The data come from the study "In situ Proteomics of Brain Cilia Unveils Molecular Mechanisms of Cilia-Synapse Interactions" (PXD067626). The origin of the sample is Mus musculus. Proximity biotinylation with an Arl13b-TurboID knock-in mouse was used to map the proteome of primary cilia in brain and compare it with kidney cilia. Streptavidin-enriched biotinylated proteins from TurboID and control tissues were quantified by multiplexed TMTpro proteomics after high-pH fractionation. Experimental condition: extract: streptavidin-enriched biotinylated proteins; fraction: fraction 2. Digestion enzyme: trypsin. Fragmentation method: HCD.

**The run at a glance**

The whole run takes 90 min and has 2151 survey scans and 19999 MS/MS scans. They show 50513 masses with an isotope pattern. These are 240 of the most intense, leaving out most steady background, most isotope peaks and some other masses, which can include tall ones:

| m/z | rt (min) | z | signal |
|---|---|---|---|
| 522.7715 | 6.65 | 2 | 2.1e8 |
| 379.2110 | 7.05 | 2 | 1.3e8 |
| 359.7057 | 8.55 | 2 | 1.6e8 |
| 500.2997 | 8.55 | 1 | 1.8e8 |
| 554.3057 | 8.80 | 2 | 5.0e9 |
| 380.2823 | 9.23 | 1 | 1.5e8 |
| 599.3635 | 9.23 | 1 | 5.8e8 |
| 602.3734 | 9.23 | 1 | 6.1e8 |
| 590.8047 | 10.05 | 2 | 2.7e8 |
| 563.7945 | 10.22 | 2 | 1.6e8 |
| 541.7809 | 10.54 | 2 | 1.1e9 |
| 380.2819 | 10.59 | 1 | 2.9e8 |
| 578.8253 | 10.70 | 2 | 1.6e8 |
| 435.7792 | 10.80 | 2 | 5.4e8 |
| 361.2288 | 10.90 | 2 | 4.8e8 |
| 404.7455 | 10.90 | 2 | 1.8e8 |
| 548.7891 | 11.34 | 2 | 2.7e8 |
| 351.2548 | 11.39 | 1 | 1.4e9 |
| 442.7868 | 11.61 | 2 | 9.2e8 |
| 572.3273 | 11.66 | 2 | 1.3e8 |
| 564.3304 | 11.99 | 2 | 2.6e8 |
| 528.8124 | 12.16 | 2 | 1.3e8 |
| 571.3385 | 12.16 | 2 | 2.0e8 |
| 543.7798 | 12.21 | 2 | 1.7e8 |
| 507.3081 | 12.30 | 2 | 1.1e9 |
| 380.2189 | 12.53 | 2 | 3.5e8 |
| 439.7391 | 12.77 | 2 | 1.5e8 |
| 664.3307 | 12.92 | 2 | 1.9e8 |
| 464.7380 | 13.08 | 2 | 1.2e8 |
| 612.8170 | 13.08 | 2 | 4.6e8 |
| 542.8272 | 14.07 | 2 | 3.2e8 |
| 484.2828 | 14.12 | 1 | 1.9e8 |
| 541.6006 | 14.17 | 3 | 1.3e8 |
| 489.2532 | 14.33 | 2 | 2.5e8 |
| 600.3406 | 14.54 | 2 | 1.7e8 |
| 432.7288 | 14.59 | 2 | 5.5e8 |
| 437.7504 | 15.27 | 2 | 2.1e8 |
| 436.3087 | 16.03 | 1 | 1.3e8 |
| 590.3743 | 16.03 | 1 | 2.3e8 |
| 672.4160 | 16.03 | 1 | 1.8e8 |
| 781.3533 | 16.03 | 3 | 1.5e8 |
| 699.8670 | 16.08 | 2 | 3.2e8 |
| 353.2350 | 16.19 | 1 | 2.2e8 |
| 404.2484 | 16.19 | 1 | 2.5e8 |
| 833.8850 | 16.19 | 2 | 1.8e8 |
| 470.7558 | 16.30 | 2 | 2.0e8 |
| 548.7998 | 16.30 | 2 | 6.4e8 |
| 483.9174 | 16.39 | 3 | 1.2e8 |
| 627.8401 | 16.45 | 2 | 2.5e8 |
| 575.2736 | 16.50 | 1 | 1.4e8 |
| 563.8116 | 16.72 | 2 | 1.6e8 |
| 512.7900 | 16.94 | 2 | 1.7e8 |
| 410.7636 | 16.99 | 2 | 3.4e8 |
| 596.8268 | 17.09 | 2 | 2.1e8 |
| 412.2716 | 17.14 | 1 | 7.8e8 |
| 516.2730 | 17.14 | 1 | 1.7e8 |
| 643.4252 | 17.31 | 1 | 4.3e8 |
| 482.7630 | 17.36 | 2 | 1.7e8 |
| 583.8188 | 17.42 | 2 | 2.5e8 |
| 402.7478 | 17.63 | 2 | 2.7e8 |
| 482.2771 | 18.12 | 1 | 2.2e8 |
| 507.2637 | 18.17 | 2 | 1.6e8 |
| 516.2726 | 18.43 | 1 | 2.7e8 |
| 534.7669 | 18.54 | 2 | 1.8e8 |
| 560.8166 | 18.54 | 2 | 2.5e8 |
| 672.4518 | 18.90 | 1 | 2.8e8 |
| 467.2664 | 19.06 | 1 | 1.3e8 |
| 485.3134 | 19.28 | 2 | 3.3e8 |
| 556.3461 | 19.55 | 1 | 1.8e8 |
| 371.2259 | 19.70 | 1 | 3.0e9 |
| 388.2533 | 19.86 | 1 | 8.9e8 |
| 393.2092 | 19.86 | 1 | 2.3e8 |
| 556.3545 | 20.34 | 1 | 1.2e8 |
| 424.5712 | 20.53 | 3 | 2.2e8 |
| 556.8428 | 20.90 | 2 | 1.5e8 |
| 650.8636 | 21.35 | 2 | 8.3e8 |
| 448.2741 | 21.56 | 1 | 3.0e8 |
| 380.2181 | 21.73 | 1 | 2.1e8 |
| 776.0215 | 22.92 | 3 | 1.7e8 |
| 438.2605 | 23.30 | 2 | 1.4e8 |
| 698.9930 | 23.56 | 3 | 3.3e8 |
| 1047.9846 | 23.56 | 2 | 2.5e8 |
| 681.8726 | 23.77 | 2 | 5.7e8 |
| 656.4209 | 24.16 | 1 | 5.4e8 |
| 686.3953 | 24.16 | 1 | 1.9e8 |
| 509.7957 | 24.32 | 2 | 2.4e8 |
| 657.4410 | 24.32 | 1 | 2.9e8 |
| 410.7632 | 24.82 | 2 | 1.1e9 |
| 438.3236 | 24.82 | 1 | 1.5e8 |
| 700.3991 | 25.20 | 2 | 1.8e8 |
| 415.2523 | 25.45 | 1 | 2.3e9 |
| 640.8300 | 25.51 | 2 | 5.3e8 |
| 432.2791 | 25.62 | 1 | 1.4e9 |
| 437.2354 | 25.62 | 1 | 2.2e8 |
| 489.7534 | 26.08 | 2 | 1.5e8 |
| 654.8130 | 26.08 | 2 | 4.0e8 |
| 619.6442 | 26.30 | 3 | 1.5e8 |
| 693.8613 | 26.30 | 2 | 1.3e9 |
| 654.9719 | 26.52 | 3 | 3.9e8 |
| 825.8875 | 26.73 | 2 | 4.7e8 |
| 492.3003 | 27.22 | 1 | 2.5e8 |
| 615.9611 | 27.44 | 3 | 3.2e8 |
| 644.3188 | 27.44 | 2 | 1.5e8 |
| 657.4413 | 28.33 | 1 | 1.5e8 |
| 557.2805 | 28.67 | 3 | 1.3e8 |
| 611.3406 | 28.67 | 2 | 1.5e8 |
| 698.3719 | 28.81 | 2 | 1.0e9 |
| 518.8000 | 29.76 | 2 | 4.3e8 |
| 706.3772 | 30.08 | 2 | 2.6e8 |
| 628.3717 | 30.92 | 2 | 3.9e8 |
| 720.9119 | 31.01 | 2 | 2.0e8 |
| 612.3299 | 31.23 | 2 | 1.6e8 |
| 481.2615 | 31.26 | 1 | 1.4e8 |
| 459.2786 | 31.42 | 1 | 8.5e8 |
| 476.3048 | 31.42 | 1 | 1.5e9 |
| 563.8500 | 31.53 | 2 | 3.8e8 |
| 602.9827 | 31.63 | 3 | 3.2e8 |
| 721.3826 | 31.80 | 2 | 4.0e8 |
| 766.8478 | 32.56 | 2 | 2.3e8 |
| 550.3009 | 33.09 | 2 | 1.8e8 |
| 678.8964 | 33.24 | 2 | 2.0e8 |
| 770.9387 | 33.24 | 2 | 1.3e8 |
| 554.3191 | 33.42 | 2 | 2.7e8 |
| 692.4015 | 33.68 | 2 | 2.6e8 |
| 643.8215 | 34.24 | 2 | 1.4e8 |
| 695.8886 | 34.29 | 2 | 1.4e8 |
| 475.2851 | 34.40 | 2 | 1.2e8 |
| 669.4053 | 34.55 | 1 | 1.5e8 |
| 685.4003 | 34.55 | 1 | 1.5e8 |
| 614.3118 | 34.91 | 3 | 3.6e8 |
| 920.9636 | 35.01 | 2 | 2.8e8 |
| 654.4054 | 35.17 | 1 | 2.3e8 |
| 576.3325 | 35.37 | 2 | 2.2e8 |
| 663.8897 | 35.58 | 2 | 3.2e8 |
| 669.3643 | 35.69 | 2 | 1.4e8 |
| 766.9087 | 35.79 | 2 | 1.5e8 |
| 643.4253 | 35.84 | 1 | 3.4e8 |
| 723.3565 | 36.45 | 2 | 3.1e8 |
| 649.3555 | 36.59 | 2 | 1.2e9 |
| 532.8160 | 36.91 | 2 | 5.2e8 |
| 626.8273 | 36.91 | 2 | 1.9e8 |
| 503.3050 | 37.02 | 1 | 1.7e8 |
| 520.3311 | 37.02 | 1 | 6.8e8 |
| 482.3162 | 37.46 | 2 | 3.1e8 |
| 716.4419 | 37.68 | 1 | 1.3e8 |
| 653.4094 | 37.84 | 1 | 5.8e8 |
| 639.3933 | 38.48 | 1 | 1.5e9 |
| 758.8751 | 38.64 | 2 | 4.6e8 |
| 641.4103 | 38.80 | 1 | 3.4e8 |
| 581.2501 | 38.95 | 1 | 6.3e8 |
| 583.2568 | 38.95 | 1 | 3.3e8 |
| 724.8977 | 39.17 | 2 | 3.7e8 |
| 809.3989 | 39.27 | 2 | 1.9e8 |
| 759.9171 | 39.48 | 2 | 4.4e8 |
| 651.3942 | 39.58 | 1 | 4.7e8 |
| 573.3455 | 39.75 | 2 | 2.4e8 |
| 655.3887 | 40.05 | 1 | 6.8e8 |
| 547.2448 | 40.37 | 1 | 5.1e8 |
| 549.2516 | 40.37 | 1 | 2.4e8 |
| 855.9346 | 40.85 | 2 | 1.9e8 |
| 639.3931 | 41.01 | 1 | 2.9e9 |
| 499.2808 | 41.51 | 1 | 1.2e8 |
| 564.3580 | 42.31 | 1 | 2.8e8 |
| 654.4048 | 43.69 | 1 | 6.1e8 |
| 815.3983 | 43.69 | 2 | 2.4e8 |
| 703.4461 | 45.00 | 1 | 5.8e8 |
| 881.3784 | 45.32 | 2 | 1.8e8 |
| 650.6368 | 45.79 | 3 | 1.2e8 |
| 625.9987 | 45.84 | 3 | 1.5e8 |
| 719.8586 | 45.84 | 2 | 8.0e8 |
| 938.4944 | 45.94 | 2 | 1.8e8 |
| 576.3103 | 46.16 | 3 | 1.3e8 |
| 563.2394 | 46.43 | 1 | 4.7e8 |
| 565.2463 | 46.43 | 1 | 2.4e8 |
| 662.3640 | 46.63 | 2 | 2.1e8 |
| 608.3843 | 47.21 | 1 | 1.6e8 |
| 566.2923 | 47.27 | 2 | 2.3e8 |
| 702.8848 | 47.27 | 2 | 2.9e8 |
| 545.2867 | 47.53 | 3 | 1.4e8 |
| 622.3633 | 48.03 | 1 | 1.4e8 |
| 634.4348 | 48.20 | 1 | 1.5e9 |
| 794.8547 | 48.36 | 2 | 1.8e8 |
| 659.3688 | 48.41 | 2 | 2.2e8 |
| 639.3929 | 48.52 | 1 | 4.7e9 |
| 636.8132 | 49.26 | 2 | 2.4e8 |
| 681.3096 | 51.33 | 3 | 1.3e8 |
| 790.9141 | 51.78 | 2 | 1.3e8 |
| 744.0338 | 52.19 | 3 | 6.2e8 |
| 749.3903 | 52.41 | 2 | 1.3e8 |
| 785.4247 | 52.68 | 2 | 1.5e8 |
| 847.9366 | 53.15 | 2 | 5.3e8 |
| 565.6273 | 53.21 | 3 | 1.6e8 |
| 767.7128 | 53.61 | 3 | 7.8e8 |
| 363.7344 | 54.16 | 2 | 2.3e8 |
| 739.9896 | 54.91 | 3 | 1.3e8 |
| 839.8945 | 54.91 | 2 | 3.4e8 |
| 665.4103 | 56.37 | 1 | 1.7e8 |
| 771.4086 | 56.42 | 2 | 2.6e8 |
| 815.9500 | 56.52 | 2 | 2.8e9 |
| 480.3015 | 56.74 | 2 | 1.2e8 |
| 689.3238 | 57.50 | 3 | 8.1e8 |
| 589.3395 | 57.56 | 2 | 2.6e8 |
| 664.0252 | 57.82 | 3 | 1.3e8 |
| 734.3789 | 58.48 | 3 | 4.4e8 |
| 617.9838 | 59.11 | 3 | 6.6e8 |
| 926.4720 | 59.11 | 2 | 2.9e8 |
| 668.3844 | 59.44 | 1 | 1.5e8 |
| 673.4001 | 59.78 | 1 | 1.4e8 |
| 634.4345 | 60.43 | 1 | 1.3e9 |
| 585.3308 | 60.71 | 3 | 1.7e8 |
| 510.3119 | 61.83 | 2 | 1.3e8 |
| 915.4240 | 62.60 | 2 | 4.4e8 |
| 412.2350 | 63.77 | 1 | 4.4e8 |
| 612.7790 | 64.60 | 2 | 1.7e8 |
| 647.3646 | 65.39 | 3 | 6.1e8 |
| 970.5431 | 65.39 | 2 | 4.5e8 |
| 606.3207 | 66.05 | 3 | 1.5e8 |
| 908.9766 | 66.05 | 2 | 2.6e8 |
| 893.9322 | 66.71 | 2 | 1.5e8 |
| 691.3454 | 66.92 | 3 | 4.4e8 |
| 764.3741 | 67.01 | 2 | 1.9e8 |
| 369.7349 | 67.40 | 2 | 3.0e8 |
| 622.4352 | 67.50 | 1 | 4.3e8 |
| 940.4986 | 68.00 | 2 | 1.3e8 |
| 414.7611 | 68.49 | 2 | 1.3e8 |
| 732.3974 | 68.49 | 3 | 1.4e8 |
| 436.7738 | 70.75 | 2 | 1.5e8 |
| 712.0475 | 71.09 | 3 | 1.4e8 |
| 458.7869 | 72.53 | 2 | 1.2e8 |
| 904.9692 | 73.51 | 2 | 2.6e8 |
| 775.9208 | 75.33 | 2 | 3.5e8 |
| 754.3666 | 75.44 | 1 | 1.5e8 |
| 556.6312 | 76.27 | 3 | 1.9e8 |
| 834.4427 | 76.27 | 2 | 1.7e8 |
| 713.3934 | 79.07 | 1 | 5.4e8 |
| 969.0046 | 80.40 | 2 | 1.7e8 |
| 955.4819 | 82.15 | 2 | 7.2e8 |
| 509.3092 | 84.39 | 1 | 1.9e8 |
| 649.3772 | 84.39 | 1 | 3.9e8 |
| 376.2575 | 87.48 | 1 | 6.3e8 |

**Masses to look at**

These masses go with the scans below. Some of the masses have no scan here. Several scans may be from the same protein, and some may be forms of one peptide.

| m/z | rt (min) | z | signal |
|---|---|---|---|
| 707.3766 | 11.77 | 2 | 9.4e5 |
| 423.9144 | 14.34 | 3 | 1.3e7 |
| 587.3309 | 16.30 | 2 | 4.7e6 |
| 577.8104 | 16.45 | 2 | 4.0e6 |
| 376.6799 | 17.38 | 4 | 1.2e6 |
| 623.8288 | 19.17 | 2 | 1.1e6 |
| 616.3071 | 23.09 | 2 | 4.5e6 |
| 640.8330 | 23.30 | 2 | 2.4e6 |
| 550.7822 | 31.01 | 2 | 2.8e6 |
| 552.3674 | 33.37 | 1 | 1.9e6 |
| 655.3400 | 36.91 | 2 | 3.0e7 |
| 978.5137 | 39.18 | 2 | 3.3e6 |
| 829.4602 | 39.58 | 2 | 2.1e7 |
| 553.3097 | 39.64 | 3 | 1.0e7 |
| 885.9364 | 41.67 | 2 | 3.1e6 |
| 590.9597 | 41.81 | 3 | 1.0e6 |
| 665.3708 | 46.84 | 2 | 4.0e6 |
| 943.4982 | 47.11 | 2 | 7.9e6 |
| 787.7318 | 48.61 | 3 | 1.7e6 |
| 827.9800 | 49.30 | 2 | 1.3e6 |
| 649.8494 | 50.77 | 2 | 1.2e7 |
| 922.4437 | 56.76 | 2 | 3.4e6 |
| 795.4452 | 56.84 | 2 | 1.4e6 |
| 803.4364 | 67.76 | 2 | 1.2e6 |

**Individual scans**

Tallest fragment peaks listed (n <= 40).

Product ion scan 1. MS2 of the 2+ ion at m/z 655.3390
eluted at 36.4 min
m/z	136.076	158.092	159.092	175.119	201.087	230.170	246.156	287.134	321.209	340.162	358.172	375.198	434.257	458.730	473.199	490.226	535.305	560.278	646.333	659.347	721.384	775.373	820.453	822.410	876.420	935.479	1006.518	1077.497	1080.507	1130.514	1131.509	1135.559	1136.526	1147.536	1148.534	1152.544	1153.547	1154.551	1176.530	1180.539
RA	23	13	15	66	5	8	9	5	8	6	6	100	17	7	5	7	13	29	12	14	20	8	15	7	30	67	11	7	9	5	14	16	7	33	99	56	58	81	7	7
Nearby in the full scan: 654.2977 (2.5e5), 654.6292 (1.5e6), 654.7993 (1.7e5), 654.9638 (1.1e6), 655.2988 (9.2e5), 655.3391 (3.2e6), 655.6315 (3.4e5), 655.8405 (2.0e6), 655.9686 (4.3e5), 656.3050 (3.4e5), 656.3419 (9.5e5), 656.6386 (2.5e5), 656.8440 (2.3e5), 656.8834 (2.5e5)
Labelled peaks: y1-17 at 158.092, Imm-W at 159.092, y1 at 175.119, internal AE at 201.087, y2-17 at 287.134, y3-17 at 358.172, y3 at 375.198, b1 at 434.257, y4-17 at 473.199, y4 at 490.226, b2 at 535.305, precursor-18^2+ at 646.333, b3 at 721.384, y6 at 775.373, b4 at 820.453, y7 at 876.420, b5 at 935.479, b6 at 1006.518, b7 at 1135.559
Plausible peptides:
- [TMTpro]-ETWVDAER [0.99]

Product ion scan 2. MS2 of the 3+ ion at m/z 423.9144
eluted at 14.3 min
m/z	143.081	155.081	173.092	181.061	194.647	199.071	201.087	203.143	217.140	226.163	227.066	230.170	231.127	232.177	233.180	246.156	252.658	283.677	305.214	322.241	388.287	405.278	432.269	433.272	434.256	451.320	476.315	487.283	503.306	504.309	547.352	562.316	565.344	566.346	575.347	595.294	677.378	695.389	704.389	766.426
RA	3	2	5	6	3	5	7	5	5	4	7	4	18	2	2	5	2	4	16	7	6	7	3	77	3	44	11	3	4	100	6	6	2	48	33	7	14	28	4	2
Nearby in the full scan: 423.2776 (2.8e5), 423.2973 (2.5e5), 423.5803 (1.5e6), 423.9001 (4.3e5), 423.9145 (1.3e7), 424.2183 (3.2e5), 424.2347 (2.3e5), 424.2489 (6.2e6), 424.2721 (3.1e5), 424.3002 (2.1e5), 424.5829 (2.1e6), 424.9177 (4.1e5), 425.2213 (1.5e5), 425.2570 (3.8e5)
Labelled peaks: internal AA at 143.081, internal AE-28 at 173.092, internal AE at 201.087, y1^2+ at 226.163, y2^2+ at 283.677, whole tag at 305.214, a2 at 405.278, b2 at 433.272, y1 at 451.320, a3 at 476.315, b3 at 504.309, a4 at 547.352, y2 at 566.346, b4 at 575.347, y3-18 at 677.378, y3 at 695.389, b5 at 704.389, y4 at 766.426
Plausible peptides:
- [TMTpro]-AGAAEDK[TMTpro] [0.75]
- anything else [0.25]

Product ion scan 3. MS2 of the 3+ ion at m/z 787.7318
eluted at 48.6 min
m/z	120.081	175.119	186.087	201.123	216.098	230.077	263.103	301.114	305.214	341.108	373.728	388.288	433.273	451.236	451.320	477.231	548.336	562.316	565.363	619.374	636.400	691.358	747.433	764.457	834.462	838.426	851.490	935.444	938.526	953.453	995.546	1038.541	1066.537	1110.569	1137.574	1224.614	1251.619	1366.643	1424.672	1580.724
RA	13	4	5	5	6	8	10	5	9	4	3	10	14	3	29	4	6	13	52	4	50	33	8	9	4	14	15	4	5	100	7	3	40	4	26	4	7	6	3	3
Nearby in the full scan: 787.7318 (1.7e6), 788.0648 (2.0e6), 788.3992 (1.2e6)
Labelled peaks: Imm-F at 120.081, internal AN at 186.087, internal SQ at 216.098, internal NN[Deamidated] at 230.077, internal FD at 263.103, internal ANN[Deamidated] at 301.114, whole tag at 305.214, b1 at 433.273, y1 at 451.320, y2-17 at 548.336, b2 at 562.316, y2 at 565.363, y3-17 at 619.374, y3 at 636.400, b3 at 691.358, y4-17 at 747.433, y4 at 764.457, y5-17 at 834.462, b4 at 838.426, y5 at 851.490, b5-18 at 935.444, y6 at 938.526, b5 at 953.453, y7 at 995.546, a6 at 1038.541, b6 at 1066.537, y8 at 1110.569, b7 at 1137.574, y9 at 1224.614, b8 at 1251.619, b9 at 1366.643
Plausible peptides:
- [TMTpro]-QEEFDIANN[Deamidated]GSSQANK[TMTpro] [0.99]

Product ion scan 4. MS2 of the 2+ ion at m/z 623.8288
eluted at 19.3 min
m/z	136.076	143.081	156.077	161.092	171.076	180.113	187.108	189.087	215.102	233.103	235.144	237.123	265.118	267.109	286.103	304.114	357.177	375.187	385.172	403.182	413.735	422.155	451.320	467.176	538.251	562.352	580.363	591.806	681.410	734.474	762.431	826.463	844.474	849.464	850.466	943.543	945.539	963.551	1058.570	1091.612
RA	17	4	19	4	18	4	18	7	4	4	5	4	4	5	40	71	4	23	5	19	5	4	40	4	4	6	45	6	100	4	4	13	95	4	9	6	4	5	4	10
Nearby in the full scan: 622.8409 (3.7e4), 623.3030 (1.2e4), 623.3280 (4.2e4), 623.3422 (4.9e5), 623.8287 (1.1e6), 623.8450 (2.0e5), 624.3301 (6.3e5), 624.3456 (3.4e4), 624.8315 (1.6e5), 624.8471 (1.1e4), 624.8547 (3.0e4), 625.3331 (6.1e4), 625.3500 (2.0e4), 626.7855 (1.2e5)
Labelled peaks: Imm-Y at 136.076, a2 at 161.092, b2-18 at 171.076, internal DV-28 at 187.108, b2 at 189.087, internal DV at 215.102, internal YT-28 at 237.123, internal YT at 265.118, b3-18 at 286.103, b3 at 304.114, a4 at 375.187, b4-18 at 385.172, b4 at 403.182, y4-18^2+ at 413.735, y1 at 451.320, y2-18 at 562.352, y2 at 580.363, y3 at 681.410, y4-18 at 826.463, y4 at 844.474, y5 at 943.543, y6 at 1058.570
Plausible peptides:
- STDVYTEK[TMTpro] [0.99]

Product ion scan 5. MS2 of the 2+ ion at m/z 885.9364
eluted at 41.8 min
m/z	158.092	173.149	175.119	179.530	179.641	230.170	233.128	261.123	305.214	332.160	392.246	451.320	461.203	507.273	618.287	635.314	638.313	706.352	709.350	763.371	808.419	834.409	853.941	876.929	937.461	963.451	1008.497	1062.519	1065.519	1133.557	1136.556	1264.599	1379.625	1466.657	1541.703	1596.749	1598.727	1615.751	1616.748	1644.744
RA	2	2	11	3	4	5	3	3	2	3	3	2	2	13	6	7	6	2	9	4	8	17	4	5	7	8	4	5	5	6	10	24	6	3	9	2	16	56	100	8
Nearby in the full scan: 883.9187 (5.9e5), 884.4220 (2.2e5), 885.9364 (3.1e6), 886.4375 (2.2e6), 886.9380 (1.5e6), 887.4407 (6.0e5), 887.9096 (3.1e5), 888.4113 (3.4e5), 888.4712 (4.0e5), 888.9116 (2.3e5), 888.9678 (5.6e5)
Labelled peaks: y1-17 at 158.092, y1 at 175.119, internal PY-28 at 233.128, internal PY at 261.123, whole tag at 305.214, internal APY at 332.160, b1 at 392.246, internal PYAE at 461.203, b2 at 507.273, y5-17 at 618.287, y5 at 635.314, b3 at 638.313, y6 at 706.352, b4 at 709.350, y7 at 763.371, b5 at 808.419, y8 at 834.409, precursor-18^2+ at 876.929, b6 at 937.461, y9 at 963.451, b7 at 1008.497, y10 at 1062.519, b8 at 1065.519, y11 at 1133.557, b9 at 1136.556, y12 at 1264.599, y13 at 1379.625, b13 at 1596.749
Plausible peptides:
- [TMTpro]-SDMAVEAGAPYAER [0.99]

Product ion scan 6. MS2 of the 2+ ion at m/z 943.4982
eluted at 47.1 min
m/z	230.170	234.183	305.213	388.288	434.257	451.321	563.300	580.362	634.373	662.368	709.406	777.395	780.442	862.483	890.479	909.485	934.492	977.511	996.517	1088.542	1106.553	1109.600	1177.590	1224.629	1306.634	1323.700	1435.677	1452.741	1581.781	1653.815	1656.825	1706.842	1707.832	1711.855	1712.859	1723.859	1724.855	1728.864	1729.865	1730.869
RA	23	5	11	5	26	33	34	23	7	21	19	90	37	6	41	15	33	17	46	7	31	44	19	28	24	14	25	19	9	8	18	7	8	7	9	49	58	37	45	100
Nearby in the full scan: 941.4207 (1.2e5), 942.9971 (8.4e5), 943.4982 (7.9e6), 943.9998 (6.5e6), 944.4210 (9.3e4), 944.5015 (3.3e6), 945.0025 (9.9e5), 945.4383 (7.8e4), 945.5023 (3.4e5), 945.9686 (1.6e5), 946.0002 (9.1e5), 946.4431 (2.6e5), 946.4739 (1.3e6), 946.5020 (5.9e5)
Labelled peaks: whole tag at 305.213, b1 at 434.257, y1 at 451.321, b2 at 563.300, y2 at 580.362, a3 at 634.373, b3 at 662.368, y3 at 709.406, b4 at 777.395, y4 at 780.442, a5 at 862.483, b5 at 890.479, y5 at 909.485, precursor-18^2+ at 934.492, b6 at 977.511, y6 at 996.517, b7-18 at 1088.542, b7 at 1106.553, y7 at 1109.600, b8 at 1177.590, y8 at 1224.629, b9 at 1306.634, y9 at 1323.700, b10 at 1435.677, y10 at 1452.741
Plausible peptides:
- [TMTpro]-EEVDISEAEEK[TMTpro] [0.99]

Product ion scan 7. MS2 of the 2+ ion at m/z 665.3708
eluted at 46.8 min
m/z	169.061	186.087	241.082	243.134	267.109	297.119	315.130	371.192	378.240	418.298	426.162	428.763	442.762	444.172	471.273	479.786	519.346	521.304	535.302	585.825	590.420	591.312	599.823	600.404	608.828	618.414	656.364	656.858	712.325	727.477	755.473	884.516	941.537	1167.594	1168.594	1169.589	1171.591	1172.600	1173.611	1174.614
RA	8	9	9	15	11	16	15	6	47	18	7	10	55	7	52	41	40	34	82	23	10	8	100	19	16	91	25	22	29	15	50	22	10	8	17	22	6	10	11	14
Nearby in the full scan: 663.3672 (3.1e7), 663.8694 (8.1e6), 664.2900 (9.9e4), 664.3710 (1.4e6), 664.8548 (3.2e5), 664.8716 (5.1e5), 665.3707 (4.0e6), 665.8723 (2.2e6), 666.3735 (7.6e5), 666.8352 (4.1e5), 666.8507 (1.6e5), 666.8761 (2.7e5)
Labelled peaks: internal GQ at 186.087, y2-18 at 243.134, internal HE at 267.109, internal EGQ-18 at 297.119, internal EGQ at 315.130, y3-18 at 371.192, b4^2+ at 378.240, b1 at 418.298, b5^2+ at 442.762, internal EGQE at 444.172, b6^2+ at 471.273, b2 at 519.346, b7^2+ at 535.302, a3 at 590.420, b8-17^2+ at 591.312, b8^2+ at 599.823, b3-18 at 600.404, b3 at 618.414, precursor-18^2+ at 656.364, precursor-17^2+ at 656.858, y6 at 712.325, a4 at 727.477, b4 at 755.473, b5 at 884.516, b6 at 941.537
Plausible peptides:
- [TMTpro]-LTVHEGQEL [0.99]

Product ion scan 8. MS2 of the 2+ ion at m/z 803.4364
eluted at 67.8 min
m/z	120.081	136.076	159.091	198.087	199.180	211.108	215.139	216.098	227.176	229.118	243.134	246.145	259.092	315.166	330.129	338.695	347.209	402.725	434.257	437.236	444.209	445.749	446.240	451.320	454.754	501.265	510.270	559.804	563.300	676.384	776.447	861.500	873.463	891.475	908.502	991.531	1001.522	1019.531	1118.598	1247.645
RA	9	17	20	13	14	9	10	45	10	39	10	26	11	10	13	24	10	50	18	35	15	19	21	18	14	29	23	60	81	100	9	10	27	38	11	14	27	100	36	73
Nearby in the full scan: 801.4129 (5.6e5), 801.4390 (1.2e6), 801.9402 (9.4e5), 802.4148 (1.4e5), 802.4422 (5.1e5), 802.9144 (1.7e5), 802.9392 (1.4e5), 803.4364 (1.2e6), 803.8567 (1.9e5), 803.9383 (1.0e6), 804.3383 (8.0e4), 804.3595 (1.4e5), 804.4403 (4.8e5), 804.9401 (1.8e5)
Labelled peaks: internal QS-18 at 198.087, internal LL-28 at 199.180, internal EL-28 at 215.139, internal QS at 216.098, internal LL at 227.176, y2-17 at 229.118, internal EL at 243.134, y2 at 246.145, internal SQV at 315.166, b1 at 434.257, internal SQVE at 444.209, b2 at 563.300, b3 at 676.384, b5-18 at 873.463, b5 at 891.475, a6 at 991.531, b6-18 at 1001.522, b6 at 1019.531, b7 at 1118.598, b8 at 1247.645
Plausible peptides:
- [TMTpro]-EELQSQVELLN [0.99]

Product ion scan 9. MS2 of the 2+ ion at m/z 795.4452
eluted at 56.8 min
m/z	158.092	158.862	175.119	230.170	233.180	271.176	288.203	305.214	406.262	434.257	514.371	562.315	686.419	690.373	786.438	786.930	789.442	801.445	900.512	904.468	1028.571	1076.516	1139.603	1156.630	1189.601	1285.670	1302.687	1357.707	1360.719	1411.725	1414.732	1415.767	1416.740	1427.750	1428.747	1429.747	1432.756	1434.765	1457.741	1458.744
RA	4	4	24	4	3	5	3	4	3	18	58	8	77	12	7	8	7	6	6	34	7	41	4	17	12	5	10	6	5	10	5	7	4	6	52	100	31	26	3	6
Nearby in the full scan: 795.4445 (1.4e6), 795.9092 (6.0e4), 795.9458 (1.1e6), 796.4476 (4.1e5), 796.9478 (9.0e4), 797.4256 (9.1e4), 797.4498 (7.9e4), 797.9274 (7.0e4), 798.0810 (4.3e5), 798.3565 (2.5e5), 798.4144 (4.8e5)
Labelled peaks: y1-17 at 158.092, y1 at 175.119, y2-17 at 271.176, y2 at 288.203, whole tag at 305.214, a1 at 406.262, b1 at 434.257, y4 at 514.371, b2 at 562.315, y6 at 686.419, b3 at 690.373, precursor-18^2+ at 786.438, precursor-17^2+ at 786.930, b4 at 789.442, y7 at 801.445, y8 at 900.512, b5 at 904.468, y9 at 1028.571, b7 at 1076.516, y10-17 at 1139.603, y10 at 1156.630, b8 at 1189.601, b9 at 1302.687, b10 at 1415.767
Plausible peptides:
- [TMTpro]-EQQVDGDLLLR [0.99]

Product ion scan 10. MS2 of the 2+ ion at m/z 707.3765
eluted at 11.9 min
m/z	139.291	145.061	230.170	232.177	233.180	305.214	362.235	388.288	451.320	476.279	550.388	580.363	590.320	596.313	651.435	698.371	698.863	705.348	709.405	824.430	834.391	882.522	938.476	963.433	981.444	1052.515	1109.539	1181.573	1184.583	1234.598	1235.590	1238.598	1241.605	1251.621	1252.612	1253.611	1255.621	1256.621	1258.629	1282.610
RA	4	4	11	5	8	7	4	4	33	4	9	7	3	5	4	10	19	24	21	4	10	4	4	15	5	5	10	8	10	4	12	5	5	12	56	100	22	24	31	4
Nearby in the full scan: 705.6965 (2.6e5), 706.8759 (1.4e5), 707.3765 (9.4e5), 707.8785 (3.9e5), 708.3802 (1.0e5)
Labelled peaks: whole tag at 305.214, b1 at 362.235, y1 at 451.320, b2 at 476.279, y2 at 580.363, b3 at 590.320, precursor-18^2+ at 698.371, precursor-17^2+ at 698.863, b4 at 705.348, y3 at 709.405, y4 at 824.430, b5 at 834.391, y5 at 938.476, b6 at 963.433, y6 at 1052.515
Plausible peptides:
- [TMTpro]-GNNDEEK[TMTpro] [0.99]

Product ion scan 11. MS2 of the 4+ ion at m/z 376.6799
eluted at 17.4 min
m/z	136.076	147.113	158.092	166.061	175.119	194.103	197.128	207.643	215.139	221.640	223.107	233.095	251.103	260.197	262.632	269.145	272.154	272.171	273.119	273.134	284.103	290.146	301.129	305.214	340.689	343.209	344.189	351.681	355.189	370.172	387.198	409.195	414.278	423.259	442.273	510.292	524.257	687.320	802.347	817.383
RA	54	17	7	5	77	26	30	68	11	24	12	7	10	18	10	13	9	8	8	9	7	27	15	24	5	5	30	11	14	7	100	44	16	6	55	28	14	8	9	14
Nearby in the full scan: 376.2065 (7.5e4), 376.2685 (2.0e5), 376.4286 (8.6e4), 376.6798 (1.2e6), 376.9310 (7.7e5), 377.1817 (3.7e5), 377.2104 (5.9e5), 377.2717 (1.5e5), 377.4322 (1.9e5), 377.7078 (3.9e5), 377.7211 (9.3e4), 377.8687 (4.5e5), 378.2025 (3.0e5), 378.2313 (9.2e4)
Labelled peaks: Imm-Y at 136.076, y1-17 at 158.092, y1 at 175.119, y3^2+ at 194.103, b1^2+ at 221.640, y4^2+ at 262.632, y2-17 at 273.119, internal YH-28 at 273.134, y2 at 290.146, internal YH at 301.129, whole tag at 305.214, b3^2+ at 351.681, y3-17 at 370.172, y3 at 387.198, b4^2+ at 409.195, a1 at 414.278, b1 at 442.273, y4 at 524.257, y5 at 687.320, y6 at 802.347, b4 at 817.383
Plausible peptides:
- [TMTpro]-HMEDYHPDR [0.99]

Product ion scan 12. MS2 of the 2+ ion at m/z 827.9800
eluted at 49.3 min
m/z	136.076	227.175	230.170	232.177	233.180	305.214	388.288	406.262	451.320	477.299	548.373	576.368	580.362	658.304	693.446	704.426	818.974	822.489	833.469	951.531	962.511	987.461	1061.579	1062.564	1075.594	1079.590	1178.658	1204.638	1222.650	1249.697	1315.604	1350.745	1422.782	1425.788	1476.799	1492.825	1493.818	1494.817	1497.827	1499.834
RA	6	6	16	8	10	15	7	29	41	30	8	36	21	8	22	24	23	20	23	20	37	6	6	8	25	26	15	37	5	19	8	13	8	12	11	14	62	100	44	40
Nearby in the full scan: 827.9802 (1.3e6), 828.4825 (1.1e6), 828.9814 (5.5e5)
Labelled peaks: whole tag at 305.214, b1 at 406.262, y1 at 451.320, b2 at 477.299, a3 at 548.373, b3 at 576.368, y2 at 580.362, y3 at 693.446, b4 at 704.426, precursor-18^2+ at 818.974, y4 at 822.489, b5 at 833.469, y5 at 951.531, b6 at 962.511, y6-18 at 1061.579, y6-17 at 1062.564, b7 at 1075.594, y6 at 1079.590, y7 at 1178.658, b8 at 1204.638, y8 at 1249.697
Plausible peptides:
- [TMTpro]-TAVQEELEK[TMTpro] [0.99]

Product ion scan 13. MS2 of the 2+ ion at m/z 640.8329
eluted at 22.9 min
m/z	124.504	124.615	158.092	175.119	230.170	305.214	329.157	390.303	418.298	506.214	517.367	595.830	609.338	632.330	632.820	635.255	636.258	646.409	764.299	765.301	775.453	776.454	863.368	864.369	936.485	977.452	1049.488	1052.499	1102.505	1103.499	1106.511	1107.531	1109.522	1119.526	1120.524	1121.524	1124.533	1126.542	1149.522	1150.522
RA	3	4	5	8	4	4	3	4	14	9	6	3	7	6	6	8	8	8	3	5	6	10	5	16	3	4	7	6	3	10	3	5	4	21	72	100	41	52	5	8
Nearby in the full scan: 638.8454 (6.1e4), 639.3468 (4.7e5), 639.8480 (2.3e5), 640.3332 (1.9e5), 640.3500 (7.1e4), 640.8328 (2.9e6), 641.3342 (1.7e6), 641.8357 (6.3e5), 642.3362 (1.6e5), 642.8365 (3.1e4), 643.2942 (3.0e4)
Labelled peaks: y1-17 at 158.092, y1 at 175.119, whole tag at 305.214, y3-17 at 329.157, a1 at 390.303, b1 at 418.298, y4 at 506.214, b2 at 517.367, y5 at 635.255, b3 at 646.409, y6 at 764.299, b4 at 775.453, y7 at 863.368
Plausible peptides:
- [TMTpro]-LVEEC[Carbamidomethyl]NGR [0.99]

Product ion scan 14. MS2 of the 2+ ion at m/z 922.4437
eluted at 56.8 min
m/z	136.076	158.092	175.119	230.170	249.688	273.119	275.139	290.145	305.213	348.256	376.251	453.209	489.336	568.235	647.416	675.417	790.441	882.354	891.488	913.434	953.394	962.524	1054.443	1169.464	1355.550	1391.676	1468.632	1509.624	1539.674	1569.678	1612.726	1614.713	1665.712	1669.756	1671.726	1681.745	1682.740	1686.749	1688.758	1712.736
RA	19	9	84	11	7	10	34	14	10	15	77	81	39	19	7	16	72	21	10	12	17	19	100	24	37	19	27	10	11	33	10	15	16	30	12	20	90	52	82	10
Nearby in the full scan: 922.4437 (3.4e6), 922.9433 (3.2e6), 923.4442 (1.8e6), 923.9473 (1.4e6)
Labelled peaks: Imm-Y at 136.076, y1-17 at 158.092, y1 at 175.119, y2-17 at 273.119, y2 at 290.145, whole tag at 305.213, a1 at 348.256, b1 at 376.251, y3 at 453.209, b2 at 489.336, y4 at 568.235, a3 at 647.416, b3 at 675.417, b4 at 790.441, y7 at 882.354, b5 at 891.488, precursor-18^2+ at 913.434, y8 at 953.394, b6 at 962.524, y9 at 1054.443, y10 at 1169.464, y11 at 1355.550, b10 at 1391.676, y12 at 1468.632, b12 at 1669.756
Plausible peptides:
- [TMTpro]-ALWDTAGQEDYDR [0.99]

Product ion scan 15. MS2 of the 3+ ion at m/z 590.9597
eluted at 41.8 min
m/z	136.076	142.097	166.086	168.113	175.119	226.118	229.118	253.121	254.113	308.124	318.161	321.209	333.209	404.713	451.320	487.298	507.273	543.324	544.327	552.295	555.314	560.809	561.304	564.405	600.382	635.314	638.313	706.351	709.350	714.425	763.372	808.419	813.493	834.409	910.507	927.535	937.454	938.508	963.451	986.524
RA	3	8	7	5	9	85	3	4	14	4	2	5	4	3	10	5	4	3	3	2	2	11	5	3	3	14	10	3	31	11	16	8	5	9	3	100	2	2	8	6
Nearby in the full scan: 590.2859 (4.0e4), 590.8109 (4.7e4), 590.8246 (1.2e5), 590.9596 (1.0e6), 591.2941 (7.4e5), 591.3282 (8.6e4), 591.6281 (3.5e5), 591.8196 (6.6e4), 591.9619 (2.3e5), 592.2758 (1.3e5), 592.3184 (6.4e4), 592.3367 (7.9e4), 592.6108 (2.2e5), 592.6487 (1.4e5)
Same neutral mass as scan 5, at another charge and at about the same time. The peaks in common include that scan's b5, b6, y1, y5, y6, y7, y8 and y9.
Labelled peaks: Imm-Y at 136.076, y1 at 175.119, internal GAP at 226.118, y5^2+ at 318.161, b2 at 507.273, y5 at 635.314, b3 at 638.313, y6 at 706.351, b4 at 709.350, y7 at 763.372, b5 at 808.419, y8 at 834.409, b6 at 937.454, y9 at 963.451
Plausible peptides:
- [TMTpro]-SDMAVEAGAPYAER [0.99]

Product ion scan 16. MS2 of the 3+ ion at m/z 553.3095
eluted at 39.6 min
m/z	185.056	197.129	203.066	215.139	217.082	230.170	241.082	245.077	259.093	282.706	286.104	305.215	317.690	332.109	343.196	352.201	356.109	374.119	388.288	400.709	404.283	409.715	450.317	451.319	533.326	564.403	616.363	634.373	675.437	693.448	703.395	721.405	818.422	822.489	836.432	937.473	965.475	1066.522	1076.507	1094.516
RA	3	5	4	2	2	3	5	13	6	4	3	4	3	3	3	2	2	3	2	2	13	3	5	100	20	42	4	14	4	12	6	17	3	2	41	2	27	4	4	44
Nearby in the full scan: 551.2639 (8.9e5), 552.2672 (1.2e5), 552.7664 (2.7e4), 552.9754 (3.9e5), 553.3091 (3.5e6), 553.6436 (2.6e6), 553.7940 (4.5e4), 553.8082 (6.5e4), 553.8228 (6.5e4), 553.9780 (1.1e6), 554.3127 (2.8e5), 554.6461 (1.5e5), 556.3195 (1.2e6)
Labelled peaks: internal SD-18 at 185.056, internal SD at 203.066, internal DE-28 at 217.082, internal EE-18 at 241.082, internal DE at 245.077, internal EE at 259.093, y2^2+ at 282.706, whole tag at 305.215, internal SDE at 332.109, internal DEE-18 at 356.109, internal DEE at 374.119, b1 at 404.283, y1 at 451.319, b2 at 533.326, y2 at 564.403, b3-18 at 616.363, b3 at 634.373, y3-18 at 675.437, y3 at 693.448, b4-18 at 703.395, b4 at 721.405, b5-18 at 818.422, y4 at 822.489, b5 at 836.432, a6 at 937.473, b6 at 965.475, a7 at 1066.522, b7-18 at 1076.507, b7 at 1094.516
Plausible peptides:
- [TMTpro]-VETSDEEIK[TMTpro] [0.99]

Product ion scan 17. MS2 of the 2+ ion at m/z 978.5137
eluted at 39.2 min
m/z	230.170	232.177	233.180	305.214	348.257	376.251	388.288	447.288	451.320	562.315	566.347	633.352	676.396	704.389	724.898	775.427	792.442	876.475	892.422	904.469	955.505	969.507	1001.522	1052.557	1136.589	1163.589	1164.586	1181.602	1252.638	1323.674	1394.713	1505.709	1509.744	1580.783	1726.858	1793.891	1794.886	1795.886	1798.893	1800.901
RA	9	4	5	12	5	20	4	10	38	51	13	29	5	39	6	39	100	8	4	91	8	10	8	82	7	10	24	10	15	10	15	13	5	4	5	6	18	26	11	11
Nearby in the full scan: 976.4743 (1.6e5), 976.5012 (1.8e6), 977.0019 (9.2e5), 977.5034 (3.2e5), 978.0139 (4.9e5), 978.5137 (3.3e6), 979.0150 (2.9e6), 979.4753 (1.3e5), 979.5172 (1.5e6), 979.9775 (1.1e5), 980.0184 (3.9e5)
Labelled peaks: whole tag at 305.214, a1 at 348.257, b1 at 376.251, b2 at 447.288, y1 at 451.320, b3 at 562.315, y2 at 566.347, b4 at 633.352, a5 at 676.396, b5 at 704.389, b6 at 775.427, y4 at 792.442, a7 at 876.475, b7 at 904.469, y5 at 955.505, precursor-18^2+ at 969.507, b8 at 1001.522, y6 at 1052.557, a9 at 1136.589, y7-18 at 1163.589, b9 at 1164.586, y7 at 1181.602, y8 at 1252.638, y9 at 1323.674, y10 at 1394.713, b12 at 1505.709, y11 at 1509.744, y12 at 1580.783
Plausible peptides:
- [TMTpro]-AADAAAEPYPEDK[TMTpro] [0.99]

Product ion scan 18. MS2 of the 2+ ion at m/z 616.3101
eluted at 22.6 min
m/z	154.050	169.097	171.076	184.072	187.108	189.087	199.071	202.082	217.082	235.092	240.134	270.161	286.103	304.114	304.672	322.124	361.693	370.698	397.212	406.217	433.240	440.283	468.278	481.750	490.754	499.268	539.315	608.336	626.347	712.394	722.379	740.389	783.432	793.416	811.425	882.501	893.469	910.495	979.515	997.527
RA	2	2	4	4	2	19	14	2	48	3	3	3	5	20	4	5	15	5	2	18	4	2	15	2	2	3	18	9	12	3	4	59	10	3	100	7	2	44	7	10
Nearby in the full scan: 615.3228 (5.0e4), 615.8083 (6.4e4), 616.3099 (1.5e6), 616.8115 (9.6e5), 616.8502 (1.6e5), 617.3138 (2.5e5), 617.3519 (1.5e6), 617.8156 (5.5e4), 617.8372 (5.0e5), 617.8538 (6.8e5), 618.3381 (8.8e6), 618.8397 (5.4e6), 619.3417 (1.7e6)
Labelled peaks: internal VS-18 at 169.097, internal SN-18 at 184.072, internal VS at 187.108, internal SN at 202.082, y2-18 at 217.082, y2 at 235.092, y3-18 at 304.114, y3 at 322.124, a1 at 440.283, b1 at 468.278, b2 at 539.315, b3-18 at 608.336, b3 at 626.347, a4 at 712.394, b4-18 at 722.379, b4 at 740.389, a5 at 783.432, b5-18 at 793.416, b5 at 811.425, a6 at 882.501, b6-17 at 893.469, b6 at 910.495, b7-18 at 979.515, b7 at 997.527
Plausible peptides:
- [TMTpro]-YASNAVSES [0.99]

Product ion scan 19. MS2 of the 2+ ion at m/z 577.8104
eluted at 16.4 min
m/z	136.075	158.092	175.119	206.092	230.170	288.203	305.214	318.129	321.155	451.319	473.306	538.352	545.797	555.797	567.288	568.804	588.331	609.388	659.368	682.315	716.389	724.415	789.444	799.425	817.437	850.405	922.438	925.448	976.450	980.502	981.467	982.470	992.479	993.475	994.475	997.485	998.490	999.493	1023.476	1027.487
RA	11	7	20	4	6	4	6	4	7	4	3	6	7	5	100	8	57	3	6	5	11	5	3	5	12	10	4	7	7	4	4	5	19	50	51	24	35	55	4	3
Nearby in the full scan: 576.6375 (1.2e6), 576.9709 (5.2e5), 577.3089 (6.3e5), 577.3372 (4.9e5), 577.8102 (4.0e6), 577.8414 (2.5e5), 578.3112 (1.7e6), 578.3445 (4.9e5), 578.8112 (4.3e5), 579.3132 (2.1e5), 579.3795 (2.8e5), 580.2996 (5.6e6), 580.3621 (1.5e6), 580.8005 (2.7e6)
Labelled peaks: Imm-Y at 136.075, y1-17 at 158.092, y1 at 175.119, whole tag at 305.214, y2-17 at 321.155, b2 at 473.306, y5 at 567.288, precursor-18^2+ at 568.804, b3 at 588.331, b4 at 659.368, y6 at 682.315, b5 at 716.389, a6 at 789.444, b6-18 at 799.425, b6 at 817.437, b7 at 980.502
Plausible peptides:
- [TMTpro]-PADAGTYR [0.99]

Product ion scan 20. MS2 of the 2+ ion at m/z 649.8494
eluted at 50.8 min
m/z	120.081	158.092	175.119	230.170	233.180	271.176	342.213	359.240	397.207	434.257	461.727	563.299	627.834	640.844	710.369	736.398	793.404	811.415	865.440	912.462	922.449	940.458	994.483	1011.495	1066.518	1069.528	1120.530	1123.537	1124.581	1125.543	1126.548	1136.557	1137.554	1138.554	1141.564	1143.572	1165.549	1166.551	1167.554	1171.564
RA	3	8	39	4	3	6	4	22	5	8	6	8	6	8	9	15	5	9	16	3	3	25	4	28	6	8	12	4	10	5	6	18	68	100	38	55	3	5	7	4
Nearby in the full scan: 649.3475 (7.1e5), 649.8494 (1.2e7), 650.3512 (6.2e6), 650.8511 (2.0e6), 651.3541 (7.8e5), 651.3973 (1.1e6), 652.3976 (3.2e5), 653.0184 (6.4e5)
Labelled peaks: Imm-F at 120.081, y1-17 at 158.092, y1 at 175.119, y2-17 at 271.176, y3-17 at 342.213, y3 at 359.240, b1 at 434.257, b2 at 563.299, precursor-18^2+ at 640.844, b3 at 710.369, y6 at 736.398, b4-18 at 793.404, b4 at 811.415, y7 at 865.440, a5 at 912.462, b5-18 at 922.449, b5 at 940.458, b6 at 1011.495, b7 at 1124.581
Plausible peptides:
- [TMTpro]-EEFTEALR [0.99]

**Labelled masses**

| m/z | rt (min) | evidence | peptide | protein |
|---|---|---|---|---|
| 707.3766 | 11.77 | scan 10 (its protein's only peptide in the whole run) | [TMTpro]-GNNDEEK[TMTpro] | Itpr1 (rests on one peptide) |
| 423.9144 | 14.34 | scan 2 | [TMTpro]-AGAAEDK[TMTpro] (uncertain) | - |
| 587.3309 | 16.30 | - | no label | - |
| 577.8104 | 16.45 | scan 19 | [TMTpro]-PADAGTYR | Igsf8 |
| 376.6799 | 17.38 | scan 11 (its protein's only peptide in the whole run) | [TMTpro]-HMEDYHPDR | Arhgef7 (rests on one peptide) |
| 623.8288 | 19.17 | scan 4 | STDVYTEK[TMTpro] | Sdc2 |
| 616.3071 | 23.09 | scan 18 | [TMTpro]-YASNAVSES | Dnpep |
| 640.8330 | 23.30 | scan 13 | [TMTpro]-LVEEC[Carbamidomethyl]NGR | Abhd16a |
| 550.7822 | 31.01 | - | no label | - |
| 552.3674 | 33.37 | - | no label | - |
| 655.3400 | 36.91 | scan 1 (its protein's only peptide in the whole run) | [TMTpro]-ETWVDAER | Acan (rests on one peptide) |
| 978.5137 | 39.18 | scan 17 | [TMTpro]-AADAAAEPYPEDK[TMTpro] | Micu1 |
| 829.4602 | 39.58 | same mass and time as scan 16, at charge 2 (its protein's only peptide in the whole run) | [TMTpro]-VETSDEEIK[TMTpro] | Ephx1 (rests on one peptide) |
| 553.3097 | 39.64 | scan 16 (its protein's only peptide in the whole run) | [TMTpro]-VETSDEEIK[TMTpro] | Ephx1 (rests on one peptide) |
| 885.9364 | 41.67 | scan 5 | [TMTpro]-SDMAVEAGAPYAER | Igsf8 |
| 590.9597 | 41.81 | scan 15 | [TMTpro]-SDMAVEAGAPYAER | Igsf8 |
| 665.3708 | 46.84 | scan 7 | [TMTpro]-LTVHEGQEL | Igsf8 |
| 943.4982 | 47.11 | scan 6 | [TMTpro]-EEVDISEAEEK[TMTpro] | Sdc2 |
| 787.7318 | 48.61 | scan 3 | [TMTpro]-QEEFDIANN[Deamidated]GSSQANK[TMTpro] | Tpp2 |
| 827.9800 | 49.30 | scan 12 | [TMTpro]-TAVQEELEK[TMTpro] | Dnpep |
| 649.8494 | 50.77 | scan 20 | [TMTpro]-EEFTEALR | Tpp2 |
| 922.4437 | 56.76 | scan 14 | [TMTpro]-ALWDTAGQEDYDR | Rhoa (or a close relative) |
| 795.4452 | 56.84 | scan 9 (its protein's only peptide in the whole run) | [TMTpro]-EQQVDGDLLLR | Sarm1 (rests on one peptide) |
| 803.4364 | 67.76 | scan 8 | [TMTpro]-EELQSQVELLN | Tpp2 |

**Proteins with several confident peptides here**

- Scans 3, 8 and 20: 3 peptides of Tripeptidyl-peptidase 2 (Tpp2, Q64514). These scans cover residues 153-168, 172-182 and 1032-1039 of its 1262 residues.
- Scans 4 and 6: 2 peptides of Syndecan-2 (Sdc2, P43407). These scans cover residues 111-121 and 128-135 of its 202 residues.
- Scans 5, 7, 15 and 19: 3 peptides of Immunoglobulin superfamily member 8 (Igsf8, Q8R366). These scans cover residues 172-180, 222-235 and 396-403 of its 611 residues.
- Scans 12 and 18: 2 peptides of Aspartyl aminopeptidase (Dnpep, Q9Z2W0). These scans cover residues 191-199 and 379-387 of its 473 residues.